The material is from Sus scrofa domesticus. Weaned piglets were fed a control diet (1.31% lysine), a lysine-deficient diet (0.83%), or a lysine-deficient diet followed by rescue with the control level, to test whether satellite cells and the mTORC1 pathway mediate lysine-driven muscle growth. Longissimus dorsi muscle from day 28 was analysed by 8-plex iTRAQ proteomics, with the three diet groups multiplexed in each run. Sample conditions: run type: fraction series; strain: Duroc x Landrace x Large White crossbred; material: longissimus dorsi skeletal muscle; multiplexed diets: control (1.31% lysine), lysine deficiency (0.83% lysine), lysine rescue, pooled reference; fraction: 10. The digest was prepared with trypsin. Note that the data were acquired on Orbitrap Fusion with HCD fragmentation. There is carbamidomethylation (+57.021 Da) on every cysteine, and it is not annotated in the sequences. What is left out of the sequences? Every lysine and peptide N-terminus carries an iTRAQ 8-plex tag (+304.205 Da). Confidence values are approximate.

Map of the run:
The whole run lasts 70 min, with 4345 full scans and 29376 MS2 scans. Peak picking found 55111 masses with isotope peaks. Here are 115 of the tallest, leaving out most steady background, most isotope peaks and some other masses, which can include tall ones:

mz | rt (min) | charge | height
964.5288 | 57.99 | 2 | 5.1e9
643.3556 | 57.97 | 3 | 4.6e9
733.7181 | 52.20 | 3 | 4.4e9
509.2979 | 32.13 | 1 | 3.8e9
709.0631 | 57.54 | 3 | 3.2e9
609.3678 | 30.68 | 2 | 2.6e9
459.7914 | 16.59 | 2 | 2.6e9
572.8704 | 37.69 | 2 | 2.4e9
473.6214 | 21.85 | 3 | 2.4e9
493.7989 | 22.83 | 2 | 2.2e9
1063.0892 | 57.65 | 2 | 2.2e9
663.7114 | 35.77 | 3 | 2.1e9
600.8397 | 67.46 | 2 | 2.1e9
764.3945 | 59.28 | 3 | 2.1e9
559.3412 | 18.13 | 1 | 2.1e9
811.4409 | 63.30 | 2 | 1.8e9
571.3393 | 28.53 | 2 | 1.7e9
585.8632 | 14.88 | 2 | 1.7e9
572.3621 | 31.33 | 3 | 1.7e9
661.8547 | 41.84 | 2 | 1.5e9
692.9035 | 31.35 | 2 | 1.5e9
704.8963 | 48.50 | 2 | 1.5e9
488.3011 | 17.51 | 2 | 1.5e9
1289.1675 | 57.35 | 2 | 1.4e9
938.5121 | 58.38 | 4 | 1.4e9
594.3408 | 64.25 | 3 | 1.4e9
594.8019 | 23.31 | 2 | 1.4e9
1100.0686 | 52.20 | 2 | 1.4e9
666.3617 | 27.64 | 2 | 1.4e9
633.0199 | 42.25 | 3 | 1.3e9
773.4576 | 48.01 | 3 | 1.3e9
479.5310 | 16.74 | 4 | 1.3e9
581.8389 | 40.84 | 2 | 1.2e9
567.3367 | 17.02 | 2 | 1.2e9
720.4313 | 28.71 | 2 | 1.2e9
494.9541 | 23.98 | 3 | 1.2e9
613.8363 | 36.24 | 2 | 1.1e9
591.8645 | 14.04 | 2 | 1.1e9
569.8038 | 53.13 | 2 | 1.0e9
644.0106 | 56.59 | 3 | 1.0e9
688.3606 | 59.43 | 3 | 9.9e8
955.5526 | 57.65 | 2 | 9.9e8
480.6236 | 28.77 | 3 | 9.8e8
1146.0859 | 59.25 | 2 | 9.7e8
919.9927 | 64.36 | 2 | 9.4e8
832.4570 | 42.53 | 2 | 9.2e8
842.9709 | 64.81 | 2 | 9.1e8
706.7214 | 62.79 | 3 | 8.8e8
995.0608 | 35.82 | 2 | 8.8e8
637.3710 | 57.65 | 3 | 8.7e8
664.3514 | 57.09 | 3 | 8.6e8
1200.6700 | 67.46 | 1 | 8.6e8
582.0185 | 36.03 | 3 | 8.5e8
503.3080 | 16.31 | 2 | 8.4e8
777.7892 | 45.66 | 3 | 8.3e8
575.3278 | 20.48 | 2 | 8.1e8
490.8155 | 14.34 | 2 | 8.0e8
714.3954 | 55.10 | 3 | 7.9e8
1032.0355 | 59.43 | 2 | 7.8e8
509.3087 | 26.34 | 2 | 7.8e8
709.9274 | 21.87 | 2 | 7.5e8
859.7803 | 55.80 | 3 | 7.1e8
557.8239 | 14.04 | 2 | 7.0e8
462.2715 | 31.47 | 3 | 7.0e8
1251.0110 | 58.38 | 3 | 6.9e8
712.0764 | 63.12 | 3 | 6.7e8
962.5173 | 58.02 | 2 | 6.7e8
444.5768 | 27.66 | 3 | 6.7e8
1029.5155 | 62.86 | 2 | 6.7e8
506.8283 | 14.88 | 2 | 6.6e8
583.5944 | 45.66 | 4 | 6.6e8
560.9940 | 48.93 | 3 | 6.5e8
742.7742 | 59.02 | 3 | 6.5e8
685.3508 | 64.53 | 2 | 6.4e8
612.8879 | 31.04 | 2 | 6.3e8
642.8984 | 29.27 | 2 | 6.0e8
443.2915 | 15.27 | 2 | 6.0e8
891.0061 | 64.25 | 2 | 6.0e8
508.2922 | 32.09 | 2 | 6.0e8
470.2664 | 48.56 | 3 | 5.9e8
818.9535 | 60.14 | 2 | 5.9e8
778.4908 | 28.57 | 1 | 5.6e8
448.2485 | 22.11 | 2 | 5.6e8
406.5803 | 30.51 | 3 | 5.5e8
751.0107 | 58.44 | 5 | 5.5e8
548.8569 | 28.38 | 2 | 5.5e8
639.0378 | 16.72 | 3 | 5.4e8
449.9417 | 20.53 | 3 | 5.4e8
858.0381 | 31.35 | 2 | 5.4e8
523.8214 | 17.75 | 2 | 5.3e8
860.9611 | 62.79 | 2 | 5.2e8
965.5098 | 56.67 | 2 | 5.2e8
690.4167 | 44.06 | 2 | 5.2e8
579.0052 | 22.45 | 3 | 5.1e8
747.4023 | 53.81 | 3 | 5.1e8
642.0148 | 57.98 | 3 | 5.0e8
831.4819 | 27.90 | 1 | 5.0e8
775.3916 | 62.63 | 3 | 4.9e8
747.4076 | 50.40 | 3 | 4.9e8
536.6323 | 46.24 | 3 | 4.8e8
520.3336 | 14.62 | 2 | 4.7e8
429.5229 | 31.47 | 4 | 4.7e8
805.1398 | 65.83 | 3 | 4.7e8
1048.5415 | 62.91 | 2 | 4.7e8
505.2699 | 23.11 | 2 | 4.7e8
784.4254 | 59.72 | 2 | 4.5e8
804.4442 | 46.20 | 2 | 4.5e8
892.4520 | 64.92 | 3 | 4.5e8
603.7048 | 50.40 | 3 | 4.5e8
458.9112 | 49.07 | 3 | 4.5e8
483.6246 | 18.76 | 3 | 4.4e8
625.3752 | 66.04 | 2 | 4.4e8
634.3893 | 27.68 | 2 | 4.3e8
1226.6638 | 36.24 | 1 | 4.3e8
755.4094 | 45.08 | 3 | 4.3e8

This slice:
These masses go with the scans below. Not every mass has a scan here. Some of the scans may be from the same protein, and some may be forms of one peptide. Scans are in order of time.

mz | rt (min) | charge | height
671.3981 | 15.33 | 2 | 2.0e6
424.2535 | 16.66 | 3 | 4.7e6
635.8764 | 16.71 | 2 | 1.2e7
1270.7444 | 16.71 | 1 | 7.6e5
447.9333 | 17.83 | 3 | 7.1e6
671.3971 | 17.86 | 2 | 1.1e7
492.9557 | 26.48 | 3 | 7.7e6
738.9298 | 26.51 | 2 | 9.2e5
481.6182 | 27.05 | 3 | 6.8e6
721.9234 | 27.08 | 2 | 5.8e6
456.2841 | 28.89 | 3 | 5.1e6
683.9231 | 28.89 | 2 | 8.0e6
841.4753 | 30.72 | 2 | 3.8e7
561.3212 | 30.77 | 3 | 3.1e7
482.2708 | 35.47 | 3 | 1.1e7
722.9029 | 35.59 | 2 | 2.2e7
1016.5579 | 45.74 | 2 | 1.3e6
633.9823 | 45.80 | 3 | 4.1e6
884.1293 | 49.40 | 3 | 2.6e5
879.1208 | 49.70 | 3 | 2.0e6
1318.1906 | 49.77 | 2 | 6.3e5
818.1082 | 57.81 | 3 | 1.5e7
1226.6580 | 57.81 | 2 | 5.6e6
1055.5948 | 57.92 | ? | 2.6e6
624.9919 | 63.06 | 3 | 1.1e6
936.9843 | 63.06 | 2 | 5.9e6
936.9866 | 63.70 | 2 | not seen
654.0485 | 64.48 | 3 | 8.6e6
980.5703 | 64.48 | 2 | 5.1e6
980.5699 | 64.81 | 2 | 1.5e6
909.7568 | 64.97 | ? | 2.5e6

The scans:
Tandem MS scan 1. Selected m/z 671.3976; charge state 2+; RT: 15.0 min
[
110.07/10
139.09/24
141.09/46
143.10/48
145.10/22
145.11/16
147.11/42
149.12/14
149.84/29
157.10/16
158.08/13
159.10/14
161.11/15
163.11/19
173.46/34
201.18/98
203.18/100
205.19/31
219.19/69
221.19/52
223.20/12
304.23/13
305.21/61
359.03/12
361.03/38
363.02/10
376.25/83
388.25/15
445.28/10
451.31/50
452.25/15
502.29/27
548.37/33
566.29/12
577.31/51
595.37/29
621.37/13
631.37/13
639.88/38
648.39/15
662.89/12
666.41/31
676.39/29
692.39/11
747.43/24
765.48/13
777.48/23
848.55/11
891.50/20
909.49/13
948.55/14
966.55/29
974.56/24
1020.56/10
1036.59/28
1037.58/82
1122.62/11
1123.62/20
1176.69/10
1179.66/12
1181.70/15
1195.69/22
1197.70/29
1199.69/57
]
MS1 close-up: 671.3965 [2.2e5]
Assignments:
* 376.25 = b1
* 445.28 = b2-H2O
* 451.31 = y1
* 577.31 = b3
* 595.37 = y3
* 648.39 = y4-H2O
* 662.89 = precursor-NH3++
* 666.41 = y4
* 676.39 = b4
* 747.43 = b5
* 765.48 = y5
* 948.55 = y7-H2O
* 966.55 = y7
Best candidate: ASNVAGSK
Conf.: 90%
Source protein: Titin (A0A480SN35)

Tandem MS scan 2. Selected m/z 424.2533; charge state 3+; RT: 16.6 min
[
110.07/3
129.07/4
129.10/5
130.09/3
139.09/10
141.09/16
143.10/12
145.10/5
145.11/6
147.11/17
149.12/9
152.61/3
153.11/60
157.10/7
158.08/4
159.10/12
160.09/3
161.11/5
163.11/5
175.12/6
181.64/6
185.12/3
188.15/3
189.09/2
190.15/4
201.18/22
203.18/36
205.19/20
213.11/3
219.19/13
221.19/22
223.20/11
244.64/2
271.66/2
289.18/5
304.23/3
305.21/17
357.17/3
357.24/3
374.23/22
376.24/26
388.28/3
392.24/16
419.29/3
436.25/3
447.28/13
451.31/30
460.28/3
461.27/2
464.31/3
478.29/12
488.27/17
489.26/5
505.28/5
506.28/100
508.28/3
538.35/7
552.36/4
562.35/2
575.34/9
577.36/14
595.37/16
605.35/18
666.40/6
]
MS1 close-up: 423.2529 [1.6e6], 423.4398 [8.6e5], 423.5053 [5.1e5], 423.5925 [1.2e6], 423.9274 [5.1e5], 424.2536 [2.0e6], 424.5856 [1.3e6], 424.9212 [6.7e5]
Compared with scan 1, this peptide measures about 71.04 Da lighter. Recurring here: scan 1's y1, y3 and y4. Moved by the same mass: that scan's b3 to 506.28 (b2 here), b4 to 605.35 (b3 here).
Assignments:
* 289.18 = y3-H2O++
* 392.24 = b1
* 451.31 = y1
* 478.29 = a2
* 488.27 = b2-H2O
* 506.28 = b2
* 538.35 = y2
* 577.36 = a3
* 595.37 = y3
* 605.35 = b3
* 666.40 = y4
Best candidate: SNVAGSK
Conf.: 99%
Source protein: Titin (A0A480SN35)

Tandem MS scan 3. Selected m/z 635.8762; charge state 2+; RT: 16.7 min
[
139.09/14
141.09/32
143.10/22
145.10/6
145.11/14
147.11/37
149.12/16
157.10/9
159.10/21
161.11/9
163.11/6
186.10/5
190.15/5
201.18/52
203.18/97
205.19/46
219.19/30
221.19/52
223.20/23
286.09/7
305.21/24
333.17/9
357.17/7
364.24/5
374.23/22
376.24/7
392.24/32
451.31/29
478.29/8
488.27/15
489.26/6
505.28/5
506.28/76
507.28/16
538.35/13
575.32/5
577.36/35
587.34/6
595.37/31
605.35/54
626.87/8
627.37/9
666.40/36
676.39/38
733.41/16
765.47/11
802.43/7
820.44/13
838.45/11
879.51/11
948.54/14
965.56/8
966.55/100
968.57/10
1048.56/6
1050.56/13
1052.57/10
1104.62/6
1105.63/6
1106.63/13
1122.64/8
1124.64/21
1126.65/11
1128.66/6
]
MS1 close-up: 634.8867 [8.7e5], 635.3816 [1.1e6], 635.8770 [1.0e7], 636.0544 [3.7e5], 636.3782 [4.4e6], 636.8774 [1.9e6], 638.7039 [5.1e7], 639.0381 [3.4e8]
Same neutral mass as scan 2, in a different charge state and at about the same time. Shared peaks include scan 2's b1, b2, b3, y1, y2, y3 and y4.
Assignments:
* 364.24 = a1
* 392.24 = b1
* 451.31 = y1
* 478.29 = a2
* 488.27 = b2-H2O
* 489.26 = b2-NH3
* 506.28 = b2
* 538.35 = y2
* 577.36 = a3
* 587.34 = b3-H2O
* 595.37 = y3
* 605.35 = b3
* 626.87 = precursor-H2O++
* 627.37 = precursor-NH3++
* 666.40 = y4
* 676.39 = b4
* 733.41 = b5
* 765.47 = y5
* 802.43 = b6-H2O
* 820.44 = b6
* 879.51 = y6
Best candidate: SNVAGSK
Conf.: 99%
Source protein: Titin (A0A480SN35)

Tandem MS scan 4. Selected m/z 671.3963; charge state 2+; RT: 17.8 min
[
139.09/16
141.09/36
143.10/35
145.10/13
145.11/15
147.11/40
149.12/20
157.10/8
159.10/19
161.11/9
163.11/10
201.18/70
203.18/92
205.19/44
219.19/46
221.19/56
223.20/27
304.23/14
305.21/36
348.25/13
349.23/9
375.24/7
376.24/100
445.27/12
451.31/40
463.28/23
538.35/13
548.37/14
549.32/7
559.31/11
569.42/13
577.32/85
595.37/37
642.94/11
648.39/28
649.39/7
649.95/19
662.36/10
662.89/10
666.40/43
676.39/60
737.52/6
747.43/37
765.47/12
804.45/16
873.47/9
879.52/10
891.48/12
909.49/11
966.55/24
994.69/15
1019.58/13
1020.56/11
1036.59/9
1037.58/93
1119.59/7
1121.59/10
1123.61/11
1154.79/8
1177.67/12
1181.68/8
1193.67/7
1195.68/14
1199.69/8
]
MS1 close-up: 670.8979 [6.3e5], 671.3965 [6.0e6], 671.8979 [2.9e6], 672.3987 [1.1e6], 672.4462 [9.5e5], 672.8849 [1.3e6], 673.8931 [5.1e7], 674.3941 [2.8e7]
Same precursor as scan 1, but 3 min later. The peaks in common include scan 1's b3, b4, b5, y1, y3, y4, y5 and y7.
Assignments:
* 348.25 = a1
* 376.24 = b1
* 445.27 = b2-H2O
* 451.31 = y1
* 463.28 = b2
* 538.35 = y2
* 549.32 = a3
* 559.31 = b3-H2O
* 577.32 = b3
* 595.37 = y3
* 648.39 = y4-H2O
* 662.89 = precursor-NH3++
* 666.40 = y4
* 676.39 = b4
* 747.43 = b5
* 765.47 = y5
* 804.45 = b6
* 873.47 = b7-H2O
* 879.52 = y6
* 891.48 = b7
* 966.55 = y7
Best candidate: ASNVAGSK
Conf.: 99%
Source protein: Titin (A0A480SN35)

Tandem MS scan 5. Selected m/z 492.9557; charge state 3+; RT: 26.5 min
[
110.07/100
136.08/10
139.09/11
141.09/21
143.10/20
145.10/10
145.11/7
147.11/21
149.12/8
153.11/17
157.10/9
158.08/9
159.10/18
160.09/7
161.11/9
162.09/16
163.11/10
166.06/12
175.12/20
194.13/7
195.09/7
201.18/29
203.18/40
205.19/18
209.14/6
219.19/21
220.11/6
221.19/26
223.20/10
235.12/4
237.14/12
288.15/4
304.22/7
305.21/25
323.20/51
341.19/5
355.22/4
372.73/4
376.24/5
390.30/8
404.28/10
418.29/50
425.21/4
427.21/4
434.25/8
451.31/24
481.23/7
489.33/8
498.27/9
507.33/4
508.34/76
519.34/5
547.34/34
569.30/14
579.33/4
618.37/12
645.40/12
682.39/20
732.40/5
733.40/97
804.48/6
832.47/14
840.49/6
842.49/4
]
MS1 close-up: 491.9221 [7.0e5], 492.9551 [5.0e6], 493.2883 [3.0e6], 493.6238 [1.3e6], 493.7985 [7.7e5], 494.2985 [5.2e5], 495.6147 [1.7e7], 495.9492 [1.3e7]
Assignments:
* 110.07 = H immonium
* 195.09 = int. HG
* 209.14 = int. VH-CO
* 237.14 = int. VH
* 323.20 = y3++
* 372.73 = y4++
* 390.30 = a1
* 418.29 = b1
* 451.31 = y1
* 508.34 = y2
* 519.34 = a2
* 547.34 = b2
* 618.37 = b3
* 645.40 = y3
* 733.40 = b4
* 804.48 = a5
* 832.47 = b5
Best candidate: LEADVHGK
Conf.: 99%
Source protein: Titin (A0A480SN35)

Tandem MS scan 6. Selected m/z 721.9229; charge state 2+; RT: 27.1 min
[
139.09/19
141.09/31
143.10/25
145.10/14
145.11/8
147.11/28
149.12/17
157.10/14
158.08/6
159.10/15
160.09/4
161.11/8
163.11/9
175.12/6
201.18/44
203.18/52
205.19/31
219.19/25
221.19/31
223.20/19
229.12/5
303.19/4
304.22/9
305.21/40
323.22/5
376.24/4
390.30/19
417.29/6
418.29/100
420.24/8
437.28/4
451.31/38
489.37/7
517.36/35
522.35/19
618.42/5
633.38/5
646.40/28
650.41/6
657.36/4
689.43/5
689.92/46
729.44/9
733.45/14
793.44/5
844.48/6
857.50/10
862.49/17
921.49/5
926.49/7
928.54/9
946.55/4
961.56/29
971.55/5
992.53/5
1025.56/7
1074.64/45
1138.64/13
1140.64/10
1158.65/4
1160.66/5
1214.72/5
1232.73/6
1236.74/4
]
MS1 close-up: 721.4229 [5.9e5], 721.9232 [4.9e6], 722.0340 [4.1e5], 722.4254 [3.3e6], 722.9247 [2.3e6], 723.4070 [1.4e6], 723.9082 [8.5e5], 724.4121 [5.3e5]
Assignments:
* 305.21 = cleaved tag
* 390.30 = a1
* 418.29 = b1
* 451.31 = y1
* 489.37 = a2
* 517.36 = b2
* 522.35 = y2
* 633.38 = y3-NH3
* 646.40 = b3
* 650.41 = y3
* 689.92 = precursor-CH4SO++
* 729.44 = b4-CH4SO
* 733.45 = y4-CH4SO
* 793.44 = b4
* 857.50 = b5-CH4SO
* 862.49 = y5-CH4SO
* 921.49 = b5
* 926.49 = y5
* 928.54 = b6-CH4SO
* 961.56 = y6-CH4SO
* 992.53 = b6
* 1025.56 = y6
Best candidate: IVEM[+15.9949]QAK
Conf.: 99%
Source protein: Titin (A0A480SN35)

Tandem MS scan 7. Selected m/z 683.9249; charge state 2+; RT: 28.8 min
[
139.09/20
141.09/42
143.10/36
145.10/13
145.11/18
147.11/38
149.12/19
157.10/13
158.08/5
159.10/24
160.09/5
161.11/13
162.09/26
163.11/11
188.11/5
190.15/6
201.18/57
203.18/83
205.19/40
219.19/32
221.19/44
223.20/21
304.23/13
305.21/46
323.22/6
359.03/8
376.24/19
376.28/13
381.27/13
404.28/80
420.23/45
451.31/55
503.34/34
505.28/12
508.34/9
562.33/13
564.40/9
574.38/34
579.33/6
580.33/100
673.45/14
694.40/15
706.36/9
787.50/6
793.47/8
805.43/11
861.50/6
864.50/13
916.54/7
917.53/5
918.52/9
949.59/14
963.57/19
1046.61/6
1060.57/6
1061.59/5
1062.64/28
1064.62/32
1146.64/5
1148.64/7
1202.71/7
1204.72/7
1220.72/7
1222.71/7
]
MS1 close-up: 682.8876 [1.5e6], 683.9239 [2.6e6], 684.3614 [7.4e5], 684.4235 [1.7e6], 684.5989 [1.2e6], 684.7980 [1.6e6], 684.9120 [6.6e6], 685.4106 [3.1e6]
Assignments:
* 376.28 = a1
* 404.28 = b1
* 451.31 = y1
* 503.34 = b2
* 574.38 = b3
* 673.45 = b4
* 694.40 = y3
* 787.50 = b5
* 793.47 = y4
* 864.50 = y5
* 916.54 = b6
* 963.57 = y6
Best candidate: VVAVNEK
Conf.: 99%
Source protein: Titin (A0A480SN35)

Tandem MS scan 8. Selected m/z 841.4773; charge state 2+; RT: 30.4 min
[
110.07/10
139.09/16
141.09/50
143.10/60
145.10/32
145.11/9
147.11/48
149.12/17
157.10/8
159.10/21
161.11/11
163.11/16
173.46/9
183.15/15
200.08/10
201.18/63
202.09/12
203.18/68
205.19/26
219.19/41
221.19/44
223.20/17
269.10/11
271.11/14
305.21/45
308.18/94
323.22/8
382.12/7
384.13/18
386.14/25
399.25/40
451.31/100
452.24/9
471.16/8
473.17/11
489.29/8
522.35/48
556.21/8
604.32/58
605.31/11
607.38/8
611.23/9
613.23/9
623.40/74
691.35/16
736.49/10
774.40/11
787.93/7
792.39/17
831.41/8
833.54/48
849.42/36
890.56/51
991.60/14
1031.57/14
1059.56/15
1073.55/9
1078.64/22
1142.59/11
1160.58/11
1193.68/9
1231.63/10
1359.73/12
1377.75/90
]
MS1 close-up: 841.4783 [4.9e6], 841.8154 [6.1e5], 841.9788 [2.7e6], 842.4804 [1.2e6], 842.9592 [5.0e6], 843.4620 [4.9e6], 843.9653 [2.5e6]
Assignments:
* 451.31 = y1
* 489.29 = b2
* 522.35 = y2
* 604.32 = b3
* 623.40 = y3
* 691.35 = b4
* 736.49 = y4
* 774.40 = b5-H2O
* 792.39 = b5
* 831.41 = b6-H2O
* 833.54 = y5
* 849.42 = b6
* 890.56 = y6
* 991.60 = y7
* 1031.57 = a8
* 1059.56 = b8
* 1078.64 = y8
* 1142.59 = b9-H2O
* 1160.58 = b9
* 1193.68 = y9
* 1231.63 = b10
Best candidate: PSDSTGPITAK
Conf.: 99%
Source protein: Titin (A0A480SN35)

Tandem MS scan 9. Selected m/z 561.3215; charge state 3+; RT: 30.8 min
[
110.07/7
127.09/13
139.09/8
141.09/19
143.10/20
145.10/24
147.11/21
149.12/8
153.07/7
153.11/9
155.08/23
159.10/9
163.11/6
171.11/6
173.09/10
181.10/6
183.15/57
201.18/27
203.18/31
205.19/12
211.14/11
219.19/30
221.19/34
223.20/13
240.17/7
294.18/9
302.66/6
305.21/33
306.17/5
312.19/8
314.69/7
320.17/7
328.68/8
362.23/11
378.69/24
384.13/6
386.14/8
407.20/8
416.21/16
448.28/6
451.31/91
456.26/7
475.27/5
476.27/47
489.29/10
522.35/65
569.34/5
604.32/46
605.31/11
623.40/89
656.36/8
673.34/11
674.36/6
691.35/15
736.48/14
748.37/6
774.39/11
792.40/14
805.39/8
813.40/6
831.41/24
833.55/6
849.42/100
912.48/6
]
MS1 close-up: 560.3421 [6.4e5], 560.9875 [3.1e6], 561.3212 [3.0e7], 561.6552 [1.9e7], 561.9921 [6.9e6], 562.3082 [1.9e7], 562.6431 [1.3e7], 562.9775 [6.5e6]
Same neutral mass as scan 8, at another charge and at about the same time. Shared peaks include scan 8's b3, b4, b5, b6, y1, y2, y3 and y4.
Assignments:
* 127.09 = int. GP-CO
* 155.08 = int. GP
* 173.09 = int. TA
* 183.15 = int. PI-CO
* 211.14 = int. PI
* 312.19 = int. PIT
* 451.31 = y1
* 489.29 = b2
* 522.35 = y2
* 604.32 = b3
* 623.40 = y3
* 673.34 = b4-H2O
* 691.35 = b4
* 736.48 = y4
* 774.39 = b5-H2O
* 792.40 = b5
* 831.41 = b6-H2O
* 849.42 = b6
Best candidate: PSDSTGPITAK
Conf.: 99%
Source protein: Titin (A0A480SN35)

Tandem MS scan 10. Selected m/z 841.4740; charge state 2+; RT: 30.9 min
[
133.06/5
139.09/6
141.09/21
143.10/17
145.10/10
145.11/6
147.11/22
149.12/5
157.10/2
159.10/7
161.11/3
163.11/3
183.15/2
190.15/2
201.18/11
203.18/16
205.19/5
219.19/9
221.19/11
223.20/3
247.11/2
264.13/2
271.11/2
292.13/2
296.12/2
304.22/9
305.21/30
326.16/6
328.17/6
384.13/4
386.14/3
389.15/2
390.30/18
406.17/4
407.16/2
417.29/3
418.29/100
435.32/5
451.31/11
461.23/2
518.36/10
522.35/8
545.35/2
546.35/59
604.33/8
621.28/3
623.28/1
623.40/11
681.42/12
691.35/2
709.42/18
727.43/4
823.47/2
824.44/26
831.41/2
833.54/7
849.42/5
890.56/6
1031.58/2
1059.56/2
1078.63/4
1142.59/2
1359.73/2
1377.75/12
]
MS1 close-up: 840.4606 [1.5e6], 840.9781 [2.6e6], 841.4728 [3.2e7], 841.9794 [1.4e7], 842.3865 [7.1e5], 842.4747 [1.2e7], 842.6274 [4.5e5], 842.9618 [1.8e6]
Same precursor as scan 8 and at about the same time. The peaks in common include scan 8's b6, b8, y1, y2, y3, y5, y6 and y8.
Assignments:
* 451.31 = y1
* 522.35 = y2
* 604.33 = b3
* 623.40 = y3
* 691.35 = b4
* 831.41 = b6-H2O
* 833.54 = y5
* 849.42 = b6
* 890.56 = y6
* 1059.56 = b8
* 1078.63 = y8
* 1142.59 = b9-H2O
Best candidate: PSDSTGPITAK
Conf.: 90%
Source protein: Titin (A0A480SN35)

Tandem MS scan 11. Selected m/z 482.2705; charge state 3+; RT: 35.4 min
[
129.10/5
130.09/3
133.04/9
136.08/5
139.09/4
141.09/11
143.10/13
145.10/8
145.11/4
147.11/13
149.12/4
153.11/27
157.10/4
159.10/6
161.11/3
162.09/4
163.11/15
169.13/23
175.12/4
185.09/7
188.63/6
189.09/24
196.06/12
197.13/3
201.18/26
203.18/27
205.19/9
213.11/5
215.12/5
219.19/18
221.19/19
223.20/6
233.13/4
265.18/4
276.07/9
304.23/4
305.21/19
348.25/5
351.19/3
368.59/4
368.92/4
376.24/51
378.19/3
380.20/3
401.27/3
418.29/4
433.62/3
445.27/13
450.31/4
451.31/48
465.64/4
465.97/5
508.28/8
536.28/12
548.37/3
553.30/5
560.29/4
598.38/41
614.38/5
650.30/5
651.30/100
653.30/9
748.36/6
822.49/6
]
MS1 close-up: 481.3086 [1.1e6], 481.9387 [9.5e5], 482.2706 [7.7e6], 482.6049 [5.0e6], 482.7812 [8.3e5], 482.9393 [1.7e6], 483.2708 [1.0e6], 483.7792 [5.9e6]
Assignments:
* 133.04 = C(cam) immonium
* 348.25 = a1
* 376.24 = b1
* 451.31 = y1
* 508.28 = a2
* 536.28 = b2
* 598.38 = y2
* 651.30 = b3
* 748.36 = b4
Best candidate: ACDPVFK
Conf.: 99%
Source protein: Titin (A0A480SN35)

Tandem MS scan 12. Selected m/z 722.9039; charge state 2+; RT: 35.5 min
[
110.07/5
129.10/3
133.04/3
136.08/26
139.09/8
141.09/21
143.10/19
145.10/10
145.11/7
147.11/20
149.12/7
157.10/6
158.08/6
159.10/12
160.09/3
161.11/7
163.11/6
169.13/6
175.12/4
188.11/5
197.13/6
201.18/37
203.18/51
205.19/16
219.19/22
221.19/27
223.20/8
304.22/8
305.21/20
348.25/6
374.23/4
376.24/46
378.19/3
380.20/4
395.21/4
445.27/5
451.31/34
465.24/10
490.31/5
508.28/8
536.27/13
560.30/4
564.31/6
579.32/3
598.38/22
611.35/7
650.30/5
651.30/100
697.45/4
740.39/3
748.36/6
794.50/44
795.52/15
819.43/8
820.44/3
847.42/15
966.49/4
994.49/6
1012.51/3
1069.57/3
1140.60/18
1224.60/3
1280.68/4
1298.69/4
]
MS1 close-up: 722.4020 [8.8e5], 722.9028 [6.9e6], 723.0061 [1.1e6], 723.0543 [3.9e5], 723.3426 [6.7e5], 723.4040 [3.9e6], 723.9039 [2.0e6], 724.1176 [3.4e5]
The same neutral mass as scan 11, at another charge and at about the same time. Recurring here: that scan's b1, b2, b3, b4, y1 and y2.
Assignments:
* 133.04 = C(cam) immonium
* 348.25 = a1
* 376.24 = b1
* 451.31 = y1
* 508.28 = a2
* 536.27 = b2
* 598.38 = y2
* 651.30 = b3
* 697.45 = y3
* 748.36 = b4
* 794.50 = y4
* 819.43 = a5
* 847.42 = b5
* 966.49 = a6
* 994.49 = b6
* 1069.57 = y6
Best candidate: ACDPVFK
Conf.: 99%
Source protein: Titin (A0A480SN35)

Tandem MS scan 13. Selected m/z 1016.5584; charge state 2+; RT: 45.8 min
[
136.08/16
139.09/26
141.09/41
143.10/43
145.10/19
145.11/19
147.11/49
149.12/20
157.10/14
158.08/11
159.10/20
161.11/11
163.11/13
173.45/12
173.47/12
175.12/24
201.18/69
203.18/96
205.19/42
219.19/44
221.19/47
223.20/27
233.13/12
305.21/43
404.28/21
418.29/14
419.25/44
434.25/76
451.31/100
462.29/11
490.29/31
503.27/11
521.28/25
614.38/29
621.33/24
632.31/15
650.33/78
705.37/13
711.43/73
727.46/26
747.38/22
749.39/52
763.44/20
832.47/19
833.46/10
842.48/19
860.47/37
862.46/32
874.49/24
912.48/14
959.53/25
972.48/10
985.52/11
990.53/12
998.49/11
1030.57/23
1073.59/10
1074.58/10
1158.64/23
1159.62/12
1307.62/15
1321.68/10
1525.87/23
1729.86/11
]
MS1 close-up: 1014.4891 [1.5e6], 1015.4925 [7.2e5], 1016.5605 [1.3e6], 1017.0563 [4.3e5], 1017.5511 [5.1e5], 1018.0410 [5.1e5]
Assignments:
* 136.08 = Y immonium
* 434.25 = b1
* 451.31 = y1
* 503.27 = b2-H2O
* 521.28 = b2
* 614.38 = y2
* 632.31 = b3-H2O
* 650.33 = b3
* 711.43 = y3
* 747.38 = b4
* 832.47 = a5
* 860.47 = b5
* 874.49 = y4
* 959.53 = b6
* 985.52 = y5-NH3
* 1030.57 = b7
* 1073.59 = y6
* 1074.58 = y6 M+1
* 1321.68 = b9
Best candidate: ESEPIVAQYPYK
Conf.: 99%
Source protein: Titin (A0A480SN35)

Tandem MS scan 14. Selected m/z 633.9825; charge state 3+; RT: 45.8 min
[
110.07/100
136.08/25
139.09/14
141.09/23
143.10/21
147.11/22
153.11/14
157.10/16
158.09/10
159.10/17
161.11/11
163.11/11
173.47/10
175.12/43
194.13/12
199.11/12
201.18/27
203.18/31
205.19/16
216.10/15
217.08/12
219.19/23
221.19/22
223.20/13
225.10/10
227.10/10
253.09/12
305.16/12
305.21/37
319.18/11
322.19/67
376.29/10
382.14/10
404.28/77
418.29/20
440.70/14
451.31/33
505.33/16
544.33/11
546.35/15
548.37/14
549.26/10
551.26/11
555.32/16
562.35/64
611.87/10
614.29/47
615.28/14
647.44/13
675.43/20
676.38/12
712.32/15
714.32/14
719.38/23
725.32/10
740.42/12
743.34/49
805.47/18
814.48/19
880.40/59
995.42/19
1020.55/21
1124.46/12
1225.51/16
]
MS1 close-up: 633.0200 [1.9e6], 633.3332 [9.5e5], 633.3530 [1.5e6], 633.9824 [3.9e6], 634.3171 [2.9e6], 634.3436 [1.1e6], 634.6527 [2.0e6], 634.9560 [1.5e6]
Assignments:
* 110.07 = H immonium
* 136.08 = Y immonium
* 158.09 = y1-NH3
* 175.12 = y1
* 225.10 = int. DH-CO
* 253.09 = int. DH
* 305.16 = y2-NH3
* 322.19 = y2
* 376.29 = a1
* 382.14 = int. EDH
* 404.28 = b1
* 440.70 = y6++
* 505.33 = b2
* 544.33 = b3-H2O
* 562.35 = b3
* 614.29 = y4
* 647.44 = a4
* 675.43 = b4
* 725.32 = y5-H2O
* 743.34 = y5
* 880.40 = y6
* 995.42 = y7
* 1020.55 = b7
* 1124.46 = y8
* 1225.51 = y9
Best candidate: VTGLTEDHEYEFR
Conf.: 99%
Source protein: Titin (A0A480SN35)

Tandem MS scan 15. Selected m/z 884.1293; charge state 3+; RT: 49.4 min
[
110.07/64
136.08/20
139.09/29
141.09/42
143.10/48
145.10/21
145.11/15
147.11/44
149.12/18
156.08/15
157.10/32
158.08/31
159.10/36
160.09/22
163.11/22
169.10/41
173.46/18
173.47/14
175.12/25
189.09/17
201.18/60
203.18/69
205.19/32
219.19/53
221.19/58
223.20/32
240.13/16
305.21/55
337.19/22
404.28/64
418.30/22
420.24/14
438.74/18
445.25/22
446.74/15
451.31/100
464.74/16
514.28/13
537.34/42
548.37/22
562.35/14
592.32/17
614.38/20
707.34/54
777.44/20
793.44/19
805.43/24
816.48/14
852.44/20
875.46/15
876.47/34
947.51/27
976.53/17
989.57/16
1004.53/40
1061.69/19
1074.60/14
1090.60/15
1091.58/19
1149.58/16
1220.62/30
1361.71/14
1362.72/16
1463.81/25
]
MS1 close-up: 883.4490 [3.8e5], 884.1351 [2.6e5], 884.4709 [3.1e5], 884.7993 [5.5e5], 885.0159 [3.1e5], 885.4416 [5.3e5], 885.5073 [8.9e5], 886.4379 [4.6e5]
Assignments:
* 136.08 = Y immonium
* 404.28 = b1
* 451.31 = y1
* 562.35 = b3
* 614.38 = y2
* 777.44 = y3
* 805.43 = b5
* 852.44 = y13++
* 876.47 = b6
* 947.51 = b7
* 976.53 = a8
* 1004.53 = b8
* 1090.60 = y6
* 1361.71 = y9
* 1362.72 = y9 M+1
Best candidate: VSAENAAGVGEPSSP[+15.9949]TVYYK
Conf.: 50%
Alternatives: VSAENAAGVGEP[+15.9949]SSPTVYYK [20%]; anything else [30%]
The peaks do not settle the modification site.
Source protein: Titin (A0A480SN35), if the peptide is right

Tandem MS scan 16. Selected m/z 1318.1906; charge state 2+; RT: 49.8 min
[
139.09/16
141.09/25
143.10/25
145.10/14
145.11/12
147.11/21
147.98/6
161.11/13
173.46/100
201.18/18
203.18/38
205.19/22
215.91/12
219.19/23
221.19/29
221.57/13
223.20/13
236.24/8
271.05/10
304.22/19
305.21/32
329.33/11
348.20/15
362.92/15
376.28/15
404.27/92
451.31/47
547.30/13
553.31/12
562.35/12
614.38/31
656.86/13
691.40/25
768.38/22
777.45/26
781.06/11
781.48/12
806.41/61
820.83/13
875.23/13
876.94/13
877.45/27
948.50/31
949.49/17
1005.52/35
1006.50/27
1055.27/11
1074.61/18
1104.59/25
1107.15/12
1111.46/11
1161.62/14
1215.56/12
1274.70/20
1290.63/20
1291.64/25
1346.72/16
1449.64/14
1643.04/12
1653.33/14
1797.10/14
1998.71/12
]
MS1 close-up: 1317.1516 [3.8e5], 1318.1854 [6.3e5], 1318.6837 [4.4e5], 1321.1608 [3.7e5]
Assignments:
* 376.28 = a1
* 404.27 = b1
* 451.31 = y1
* 562.35 = b3
* 614.38 = y2
* 691.40 = b4
* 777.45 = y3
* 806.41 = b5
* 877.45 = b6
* 948.50 = b7
* 1005.52 = b8
* 1074.61 = y6
* 1104.59 = b9
* 1161.62 = b10
* 1290.63 = b11
* 1291.64 = b11 M+1
Best candidate: VSAEN[+0.9840]AAGVGEPSSPTVYYK
Conf.: 99%
Source protein: Titin (A0A480SN35)

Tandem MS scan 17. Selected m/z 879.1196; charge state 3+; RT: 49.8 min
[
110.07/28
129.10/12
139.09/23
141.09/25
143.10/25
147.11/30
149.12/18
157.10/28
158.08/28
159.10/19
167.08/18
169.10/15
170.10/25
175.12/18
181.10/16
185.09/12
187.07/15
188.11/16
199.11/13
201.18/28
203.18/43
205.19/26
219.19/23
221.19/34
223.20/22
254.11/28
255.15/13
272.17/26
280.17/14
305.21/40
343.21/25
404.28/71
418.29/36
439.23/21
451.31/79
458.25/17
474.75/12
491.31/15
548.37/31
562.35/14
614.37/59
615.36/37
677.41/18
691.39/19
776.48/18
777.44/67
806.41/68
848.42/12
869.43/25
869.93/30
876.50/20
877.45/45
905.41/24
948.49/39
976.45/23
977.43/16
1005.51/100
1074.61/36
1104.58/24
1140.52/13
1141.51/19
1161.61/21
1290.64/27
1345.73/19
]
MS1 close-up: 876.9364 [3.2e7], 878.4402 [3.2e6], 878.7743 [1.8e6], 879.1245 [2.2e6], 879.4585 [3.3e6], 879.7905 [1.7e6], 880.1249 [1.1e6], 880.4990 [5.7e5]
Same neutral mass as scan 16, in a different charge state and at about the same time. The peaks in common include that scan's b8, b9, b10, b11, y1, y2, y3 and y6.
Assignments:
* 129.10 = int. GV-CO
* 157.10 = int. GV
* 167.08 = int. PS-H2O
* 181.10 = int. PT-H2O
* 185.09 = int. PS
* 187.07 = int. N[+0.9840]A
* 199.11 = int. PT
* 404.28 = b1
* 451.31 = y1
* 491.31 = b2
* 562.35 = b3
* 614.37 = y2
* 691.39 = b4
* 777.44 = y3
* 806.41 = b5
* 876.50 = y4
* 877.45 = b6
* 948.49 = b7
* 1005.51 = b8
* 1074.61 = y6
* 1104.58 = b9
* 1161.61 = b10
* 1290.64 = b11
* 1345.73 = y9
Best candidate: VSAEN[+0.9840]AAGVGEPSSPTVYYK
Conf.: 99%
Source protein: Titin (A0A480SN35)

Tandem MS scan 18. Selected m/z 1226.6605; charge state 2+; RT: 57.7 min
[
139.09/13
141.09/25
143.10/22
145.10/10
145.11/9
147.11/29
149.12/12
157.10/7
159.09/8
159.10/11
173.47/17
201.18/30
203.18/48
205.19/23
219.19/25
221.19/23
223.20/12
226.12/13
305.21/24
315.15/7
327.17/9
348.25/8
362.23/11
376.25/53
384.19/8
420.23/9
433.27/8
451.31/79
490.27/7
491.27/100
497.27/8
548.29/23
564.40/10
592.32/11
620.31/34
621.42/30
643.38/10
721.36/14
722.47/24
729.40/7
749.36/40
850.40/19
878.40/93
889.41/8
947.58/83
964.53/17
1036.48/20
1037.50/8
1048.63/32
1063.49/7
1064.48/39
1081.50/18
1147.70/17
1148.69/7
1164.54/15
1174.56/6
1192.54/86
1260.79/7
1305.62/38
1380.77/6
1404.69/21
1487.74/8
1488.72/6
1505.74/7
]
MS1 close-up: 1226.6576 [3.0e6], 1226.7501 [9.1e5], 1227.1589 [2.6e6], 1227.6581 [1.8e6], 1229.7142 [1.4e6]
Assignments:
* 159.09 = W immonium
* 226.12 = int. PQ
* 315.15 = int. WQ
* 327.17 = int. TPQ
* 348.25 = a1
* 376.25 = b1
* 384.19 = int. PQTG
* 451.31 = y1
* 491.27 = b2
* 564.40 = y2
* 592.32 = a3
* 620.31 = b3
* 621.42 = y3
* 721.36 = a4
* 722.47 = y4
* 749.36 = b4
* 850.40 = a5
* 878.40 = b5
* 947.58 = y6
* 1036.48 = a6
* 1048.63 = y7
* 1064.48 = b6
* 1147.70 = y8
* 1164.54 = a7
* 1192.54 = b7
* 1260.79 = y9
* 1305.62 = b8
* 1404.69 = b9
* 1487.74 = b10-H2O
* 1488.72 = b10-NH3
* 1505.74 = b10
Best candidate: ADEEEWQIVTPQTGLK
Conf.: 99%
Source protein: Titin (A0A480SN35)

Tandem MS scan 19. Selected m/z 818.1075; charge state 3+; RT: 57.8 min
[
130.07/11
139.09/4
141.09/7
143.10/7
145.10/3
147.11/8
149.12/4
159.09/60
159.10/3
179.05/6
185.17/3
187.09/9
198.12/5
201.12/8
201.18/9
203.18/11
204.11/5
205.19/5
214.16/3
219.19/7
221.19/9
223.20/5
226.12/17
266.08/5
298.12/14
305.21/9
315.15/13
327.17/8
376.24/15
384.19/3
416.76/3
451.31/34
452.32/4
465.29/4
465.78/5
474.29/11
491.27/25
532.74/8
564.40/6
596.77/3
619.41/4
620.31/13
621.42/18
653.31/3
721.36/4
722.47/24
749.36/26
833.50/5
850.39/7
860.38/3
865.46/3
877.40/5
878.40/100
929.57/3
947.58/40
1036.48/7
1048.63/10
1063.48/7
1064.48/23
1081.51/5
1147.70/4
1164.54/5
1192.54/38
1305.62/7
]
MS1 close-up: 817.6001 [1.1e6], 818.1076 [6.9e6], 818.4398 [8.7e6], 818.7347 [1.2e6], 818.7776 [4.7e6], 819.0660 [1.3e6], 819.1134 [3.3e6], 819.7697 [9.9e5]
The same neutral mass as scan 18, at another charge and at about the same time. Shared peaks include scan 18's b8, y1, y2, y3, y4, y6, y7 and y8.
Assignments:
* 159.09 = W immonium
* 198.12 = int. PQ-CO
* 201.12 = int. VT
* 226.12 = int. PQ
* 315.15 = int. WQ
* 327.17 = int. TPQ
* 376.24 = b1
* 384.19 = int. PQTG
* 416.76 = y5-H2O++
* 451.31 = y1
* 465.29 = y6-H2O++
* 465.78 = y6-NH3++
* 474.29 = y6++
* 491.27 = b2
* 564.40 = y2
* 620.31 = b3
* 621.42 = y3
* 722.47 = y4
* 749.36 = b4
* 833.50 = y5-NH3
* 860.38 = b5-H2O
* 878.40 = b5
* 929.57 = y6-H2O
* 947.58 = y6
* 1036.48 = a6
* 1048.63 = y7
* 1064.48 = b6
* 1147.70 = y8
* 1164.54 = a7
* 1192.54 = b7
* 1305.62 = b8
Best candidate: ADEEEWQIVTPQTGLK
Conf.: 99%
Source protein: Titin (A0A480SN35)

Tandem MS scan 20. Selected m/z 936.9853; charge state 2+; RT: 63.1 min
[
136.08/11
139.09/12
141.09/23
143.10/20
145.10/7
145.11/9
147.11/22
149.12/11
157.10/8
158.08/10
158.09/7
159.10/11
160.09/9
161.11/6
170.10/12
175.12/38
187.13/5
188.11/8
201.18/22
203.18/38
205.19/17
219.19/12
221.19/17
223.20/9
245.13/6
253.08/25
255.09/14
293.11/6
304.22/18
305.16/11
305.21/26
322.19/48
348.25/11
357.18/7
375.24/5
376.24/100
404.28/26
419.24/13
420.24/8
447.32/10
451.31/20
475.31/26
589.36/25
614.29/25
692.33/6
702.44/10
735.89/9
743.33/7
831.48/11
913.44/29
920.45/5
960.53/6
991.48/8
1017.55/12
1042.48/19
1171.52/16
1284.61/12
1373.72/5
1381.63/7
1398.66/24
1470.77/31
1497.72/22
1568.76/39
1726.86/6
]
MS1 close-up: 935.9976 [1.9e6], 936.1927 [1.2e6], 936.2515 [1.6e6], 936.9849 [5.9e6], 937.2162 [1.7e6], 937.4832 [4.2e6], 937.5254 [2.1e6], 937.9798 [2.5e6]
Assignments:
* 136.08 = Y immonium
* 158.09 = y1-NH3
* 175.12 = y1
* 293.11 = int. EY
* 305.16 = y2-NH3
* 322.19 = y2
* 348.25 = a1
* 357.18 = int. NLE
* 376.24 = b1
* 447.32 = a2
* 475.31 = b2
* 589.36 = b3
* 614.29 = y4
* 702.44 = b4
* 743.33 = y5
* 831.48 = b5
* 913.44 = y7
* 960.53 = b6
* 1017.55 = b7
* 1042.48 = y8
* 1171.52 = y9
* 1284.61 = y10
* 1381.63 = y11-NH3
* 1398.66 = y11
* 1497.72 = y12
Best candidate: AVNLEEGIEYEFR
Conf.: 99%
Source protein: Titin (A0A480SN35)

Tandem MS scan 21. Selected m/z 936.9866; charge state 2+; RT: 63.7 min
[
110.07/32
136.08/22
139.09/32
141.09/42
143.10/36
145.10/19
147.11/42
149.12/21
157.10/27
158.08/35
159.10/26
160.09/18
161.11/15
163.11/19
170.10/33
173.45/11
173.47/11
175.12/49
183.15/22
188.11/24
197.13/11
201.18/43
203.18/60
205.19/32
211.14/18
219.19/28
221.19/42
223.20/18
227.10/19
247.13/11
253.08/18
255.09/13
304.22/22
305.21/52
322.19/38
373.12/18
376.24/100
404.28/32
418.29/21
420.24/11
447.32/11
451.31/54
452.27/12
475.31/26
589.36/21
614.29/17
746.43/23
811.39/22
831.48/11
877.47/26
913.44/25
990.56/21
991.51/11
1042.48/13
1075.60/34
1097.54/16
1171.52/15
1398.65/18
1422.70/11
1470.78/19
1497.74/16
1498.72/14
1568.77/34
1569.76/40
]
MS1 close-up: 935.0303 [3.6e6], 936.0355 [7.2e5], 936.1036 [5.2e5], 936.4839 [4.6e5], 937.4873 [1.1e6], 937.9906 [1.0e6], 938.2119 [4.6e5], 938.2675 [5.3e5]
The same precursor as scan 20. Recurring here: scan 20's y1, y2, y4, y7, y8, y9, y11 and y12.
Assignments:
* 136.08 = Y immonium
* 175.12 = y1
* 322.19 = y2
* 376.24 = b1
* 447.32 = a2
* 475.31 = b2
* 589.36 = b3
* 614.29 = y4
* 831.48 = b5
* 913.44 = y7
* 1042.48 = y8
* 1171.52 = y9
* 1398.65 = y11
* 1497.74 = y12
Best candidate: AVNLEEGIEYEFR
Conf.: 99%
Source protein: Titin (A0A480SN35)

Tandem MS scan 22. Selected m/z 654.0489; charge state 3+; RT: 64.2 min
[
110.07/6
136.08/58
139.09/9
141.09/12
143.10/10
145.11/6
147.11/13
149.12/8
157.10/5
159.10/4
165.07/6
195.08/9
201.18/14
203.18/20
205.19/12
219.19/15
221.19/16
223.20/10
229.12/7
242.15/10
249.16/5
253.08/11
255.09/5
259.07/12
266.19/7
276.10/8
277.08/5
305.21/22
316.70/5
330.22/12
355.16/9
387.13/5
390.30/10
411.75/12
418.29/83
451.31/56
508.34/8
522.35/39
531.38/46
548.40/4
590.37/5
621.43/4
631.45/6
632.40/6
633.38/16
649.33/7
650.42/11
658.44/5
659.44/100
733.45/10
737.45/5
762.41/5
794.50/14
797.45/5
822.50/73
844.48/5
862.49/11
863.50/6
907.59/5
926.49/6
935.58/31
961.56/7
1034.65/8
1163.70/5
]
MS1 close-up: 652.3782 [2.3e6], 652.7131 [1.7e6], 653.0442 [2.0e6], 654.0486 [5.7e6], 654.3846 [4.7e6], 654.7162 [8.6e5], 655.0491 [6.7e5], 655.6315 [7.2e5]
Relative to scan 6, the neutral mass is about 517.29 Da heavier. The peaks in common include scan 6's b1, y1, y2, y3 and y5. Moved by the same mass: scan 6's b2 to 1034.65 (b6 here), b3 to 1163.70 (b7 here).
Assignments:
* 136.08 = Y immonium
* 229.12 = int. VE
* 242.15 = int. IQ
* 259.07 = int. EM[+15.9949]-H2O
* 276.10 = int. M[+15.9949]Q
* 277.08 = int. EM[+15.9949]
* 390.30 = a1
* 418.29 = b1
* 451.31 = y1
* 522.35 = y2
* 531.38 = b2
* 631.45 = a3
* 632.40 = y3-H2O
* 633.38 = y3-NH3
* 650.42 = y3
* 659.44 = b3
* 733.45 = y4-CH4SO
* 794.50 = a4
* 797.45 = y4
* 822.50 = b4
* 862.49 = y5-CH4SO
* 907.59 = a5
* 926.49 = y5
* 935.58 = b5
* 961.56 = y6-CH4SO
* 1034.65 = b6
* 1163.70 = b7
Best candidate: IIQYIVEM[+15.9949]QAK
Conf.: 99%
Source protein: Titin (A0A480SN35)

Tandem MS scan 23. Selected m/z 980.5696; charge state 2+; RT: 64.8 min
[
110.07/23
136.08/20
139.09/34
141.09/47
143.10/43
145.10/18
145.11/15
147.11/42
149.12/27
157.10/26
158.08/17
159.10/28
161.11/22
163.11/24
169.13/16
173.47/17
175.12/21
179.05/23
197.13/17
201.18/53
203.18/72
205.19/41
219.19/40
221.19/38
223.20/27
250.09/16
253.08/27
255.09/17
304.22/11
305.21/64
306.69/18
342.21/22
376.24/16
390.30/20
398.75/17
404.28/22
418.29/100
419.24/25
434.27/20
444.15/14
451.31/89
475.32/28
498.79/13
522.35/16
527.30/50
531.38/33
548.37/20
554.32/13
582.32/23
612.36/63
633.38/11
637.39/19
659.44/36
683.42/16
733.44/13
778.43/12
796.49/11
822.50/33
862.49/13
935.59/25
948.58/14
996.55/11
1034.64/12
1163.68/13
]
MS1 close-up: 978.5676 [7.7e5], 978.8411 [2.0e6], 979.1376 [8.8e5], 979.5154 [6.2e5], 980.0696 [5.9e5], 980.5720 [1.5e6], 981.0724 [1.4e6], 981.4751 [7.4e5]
Same neutral mass as scan 22, at another charge. Recurring here: that scan's b2, b3, b4, b5, b6, b7, y1 and y2.
Assignments:
* 136.08 = Y immonium
* 390.30 = a1
* 418.29 = b1
* 451.31 = y1
* 522.35 = y2
* 531.38 = b2
* 633.38 = y3-NH3
* 659.44 = b3
* 733.44 = y4-CH4SO
* 822.50 = b4
* 862.49 = y5-CH4SO
* 935.59 = b5
* 1034.64 = b6
* 1163.68 = b7
Best candidate: IIQYIVEM[+15.9949]QAK
Conf.: 99%
Source protein: Titin (A0A480SN35)

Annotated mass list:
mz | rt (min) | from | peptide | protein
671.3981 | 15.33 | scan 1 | ASNVAGSK | Titin (A0A480SN35)
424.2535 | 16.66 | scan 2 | SNVAGSK | Titin (A0A480SN35)
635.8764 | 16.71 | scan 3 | SNVAGSK | Titin (A0A480SN35)
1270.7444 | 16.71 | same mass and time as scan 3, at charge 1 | SNVAGSK | Titin (A0A480SN35)
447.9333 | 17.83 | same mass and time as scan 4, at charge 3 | ASNVAGSK | Titin (A0A480SN35)
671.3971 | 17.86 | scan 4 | ASNVAGSK | Titin (A0A480SN35)
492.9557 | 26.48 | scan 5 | LEADVHGK | Titin (A0A480SN35)
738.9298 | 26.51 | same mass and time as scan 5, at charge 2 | LEADVHGK | Titin (A0A480SN35)
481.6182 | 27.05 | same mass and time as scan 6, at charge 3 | IVEM[+15.9949]QAK | Titin (A0A480SN35)
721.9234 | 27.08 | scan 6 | IVEM[+15.9949]QAK | Titin (A0A480SN35)
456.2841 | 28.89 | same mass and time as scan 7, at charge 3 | VVAVNEK | Titin (A0A480SN35)
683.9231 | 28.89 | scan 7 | VVAVNEK | Titin (A0A480SN35)
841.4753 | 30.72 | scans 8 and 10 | PSDSTGPITAK | Titin (A0A480SN35)
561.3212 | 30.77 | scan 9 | PSDSTGPITAK | Titin (A0A480SN35)
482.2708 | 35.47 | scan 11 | ACDPVFK | Titin (A0A480SN35)
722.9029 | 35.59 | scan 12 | ACDPVFK | Titin (A0A480SN35)
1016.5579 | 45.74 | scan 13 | ESEPIVAQYPYK | Titin (A0A480SN35)
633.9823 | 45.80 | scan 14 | VTGLTEDHEYEFR | Titin (A0A480SN35)
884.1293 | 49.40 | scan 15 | VSAENAAGVGEPSSP[+15.9949]TVYYK (only a guess) | Titin (A0A480SN35), if the peptide is right
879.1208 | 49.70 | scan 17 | VSAEN[+0.9840]AAGVGEPSSPTVYYK | Titin (A0A480SN35)
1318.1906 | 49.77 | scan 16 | VSAEN[+0.9840]AAGVGEPSSPTVYYK | Titin (A0A480SN35)
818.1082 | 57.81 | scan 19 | ADEEEWQIVTPQTGLK | Titin (A0A480SN35)
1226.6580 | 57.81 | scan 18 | ADEEEWQIVTPQTGLK | Titin (A0A480SN35)
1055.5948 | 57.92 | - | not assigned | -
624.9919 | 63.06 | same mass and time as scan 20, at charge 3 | AVNLEEGIEYEFR | Titin (A0A480SN35)
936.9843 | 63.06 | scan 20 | AVNLEEGIEYEFR | Titin (A0A480SN35)
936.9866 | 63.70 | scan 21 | AVNLEEGIEYEFR | Titin (A0A480SN35)
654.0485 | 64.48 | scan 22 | IIQYIVEM[+15.9949]QAK | Titin (A0A480SN35)
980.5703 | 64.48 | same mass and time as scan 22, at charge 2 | IIQYIVEM[+15.9949]QAK | Titin (A0A480SN35)
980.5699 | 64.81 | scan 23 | IIQYIVEM[+15.9949]QAK | Titin (A0A480SN35)
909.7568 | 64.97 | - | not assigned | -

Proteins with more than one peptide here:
- Scans 1, 2, 3, 4, 5, 6, 7, 8, 9, 10, 11, 12, 13, 14, 16, 17, 18, 19, 20, 21, 22 and 23: 13 peptides of Titin (A0A480SN35). These scans cover residues 17937-17947, 17978-17984, 18185-18196, 18259-18271, 18382-18392, 18420-18427, 18475-18482, 18655-18694 and 18736-18751 of its 28113 residues. Scan 15 may belong here too.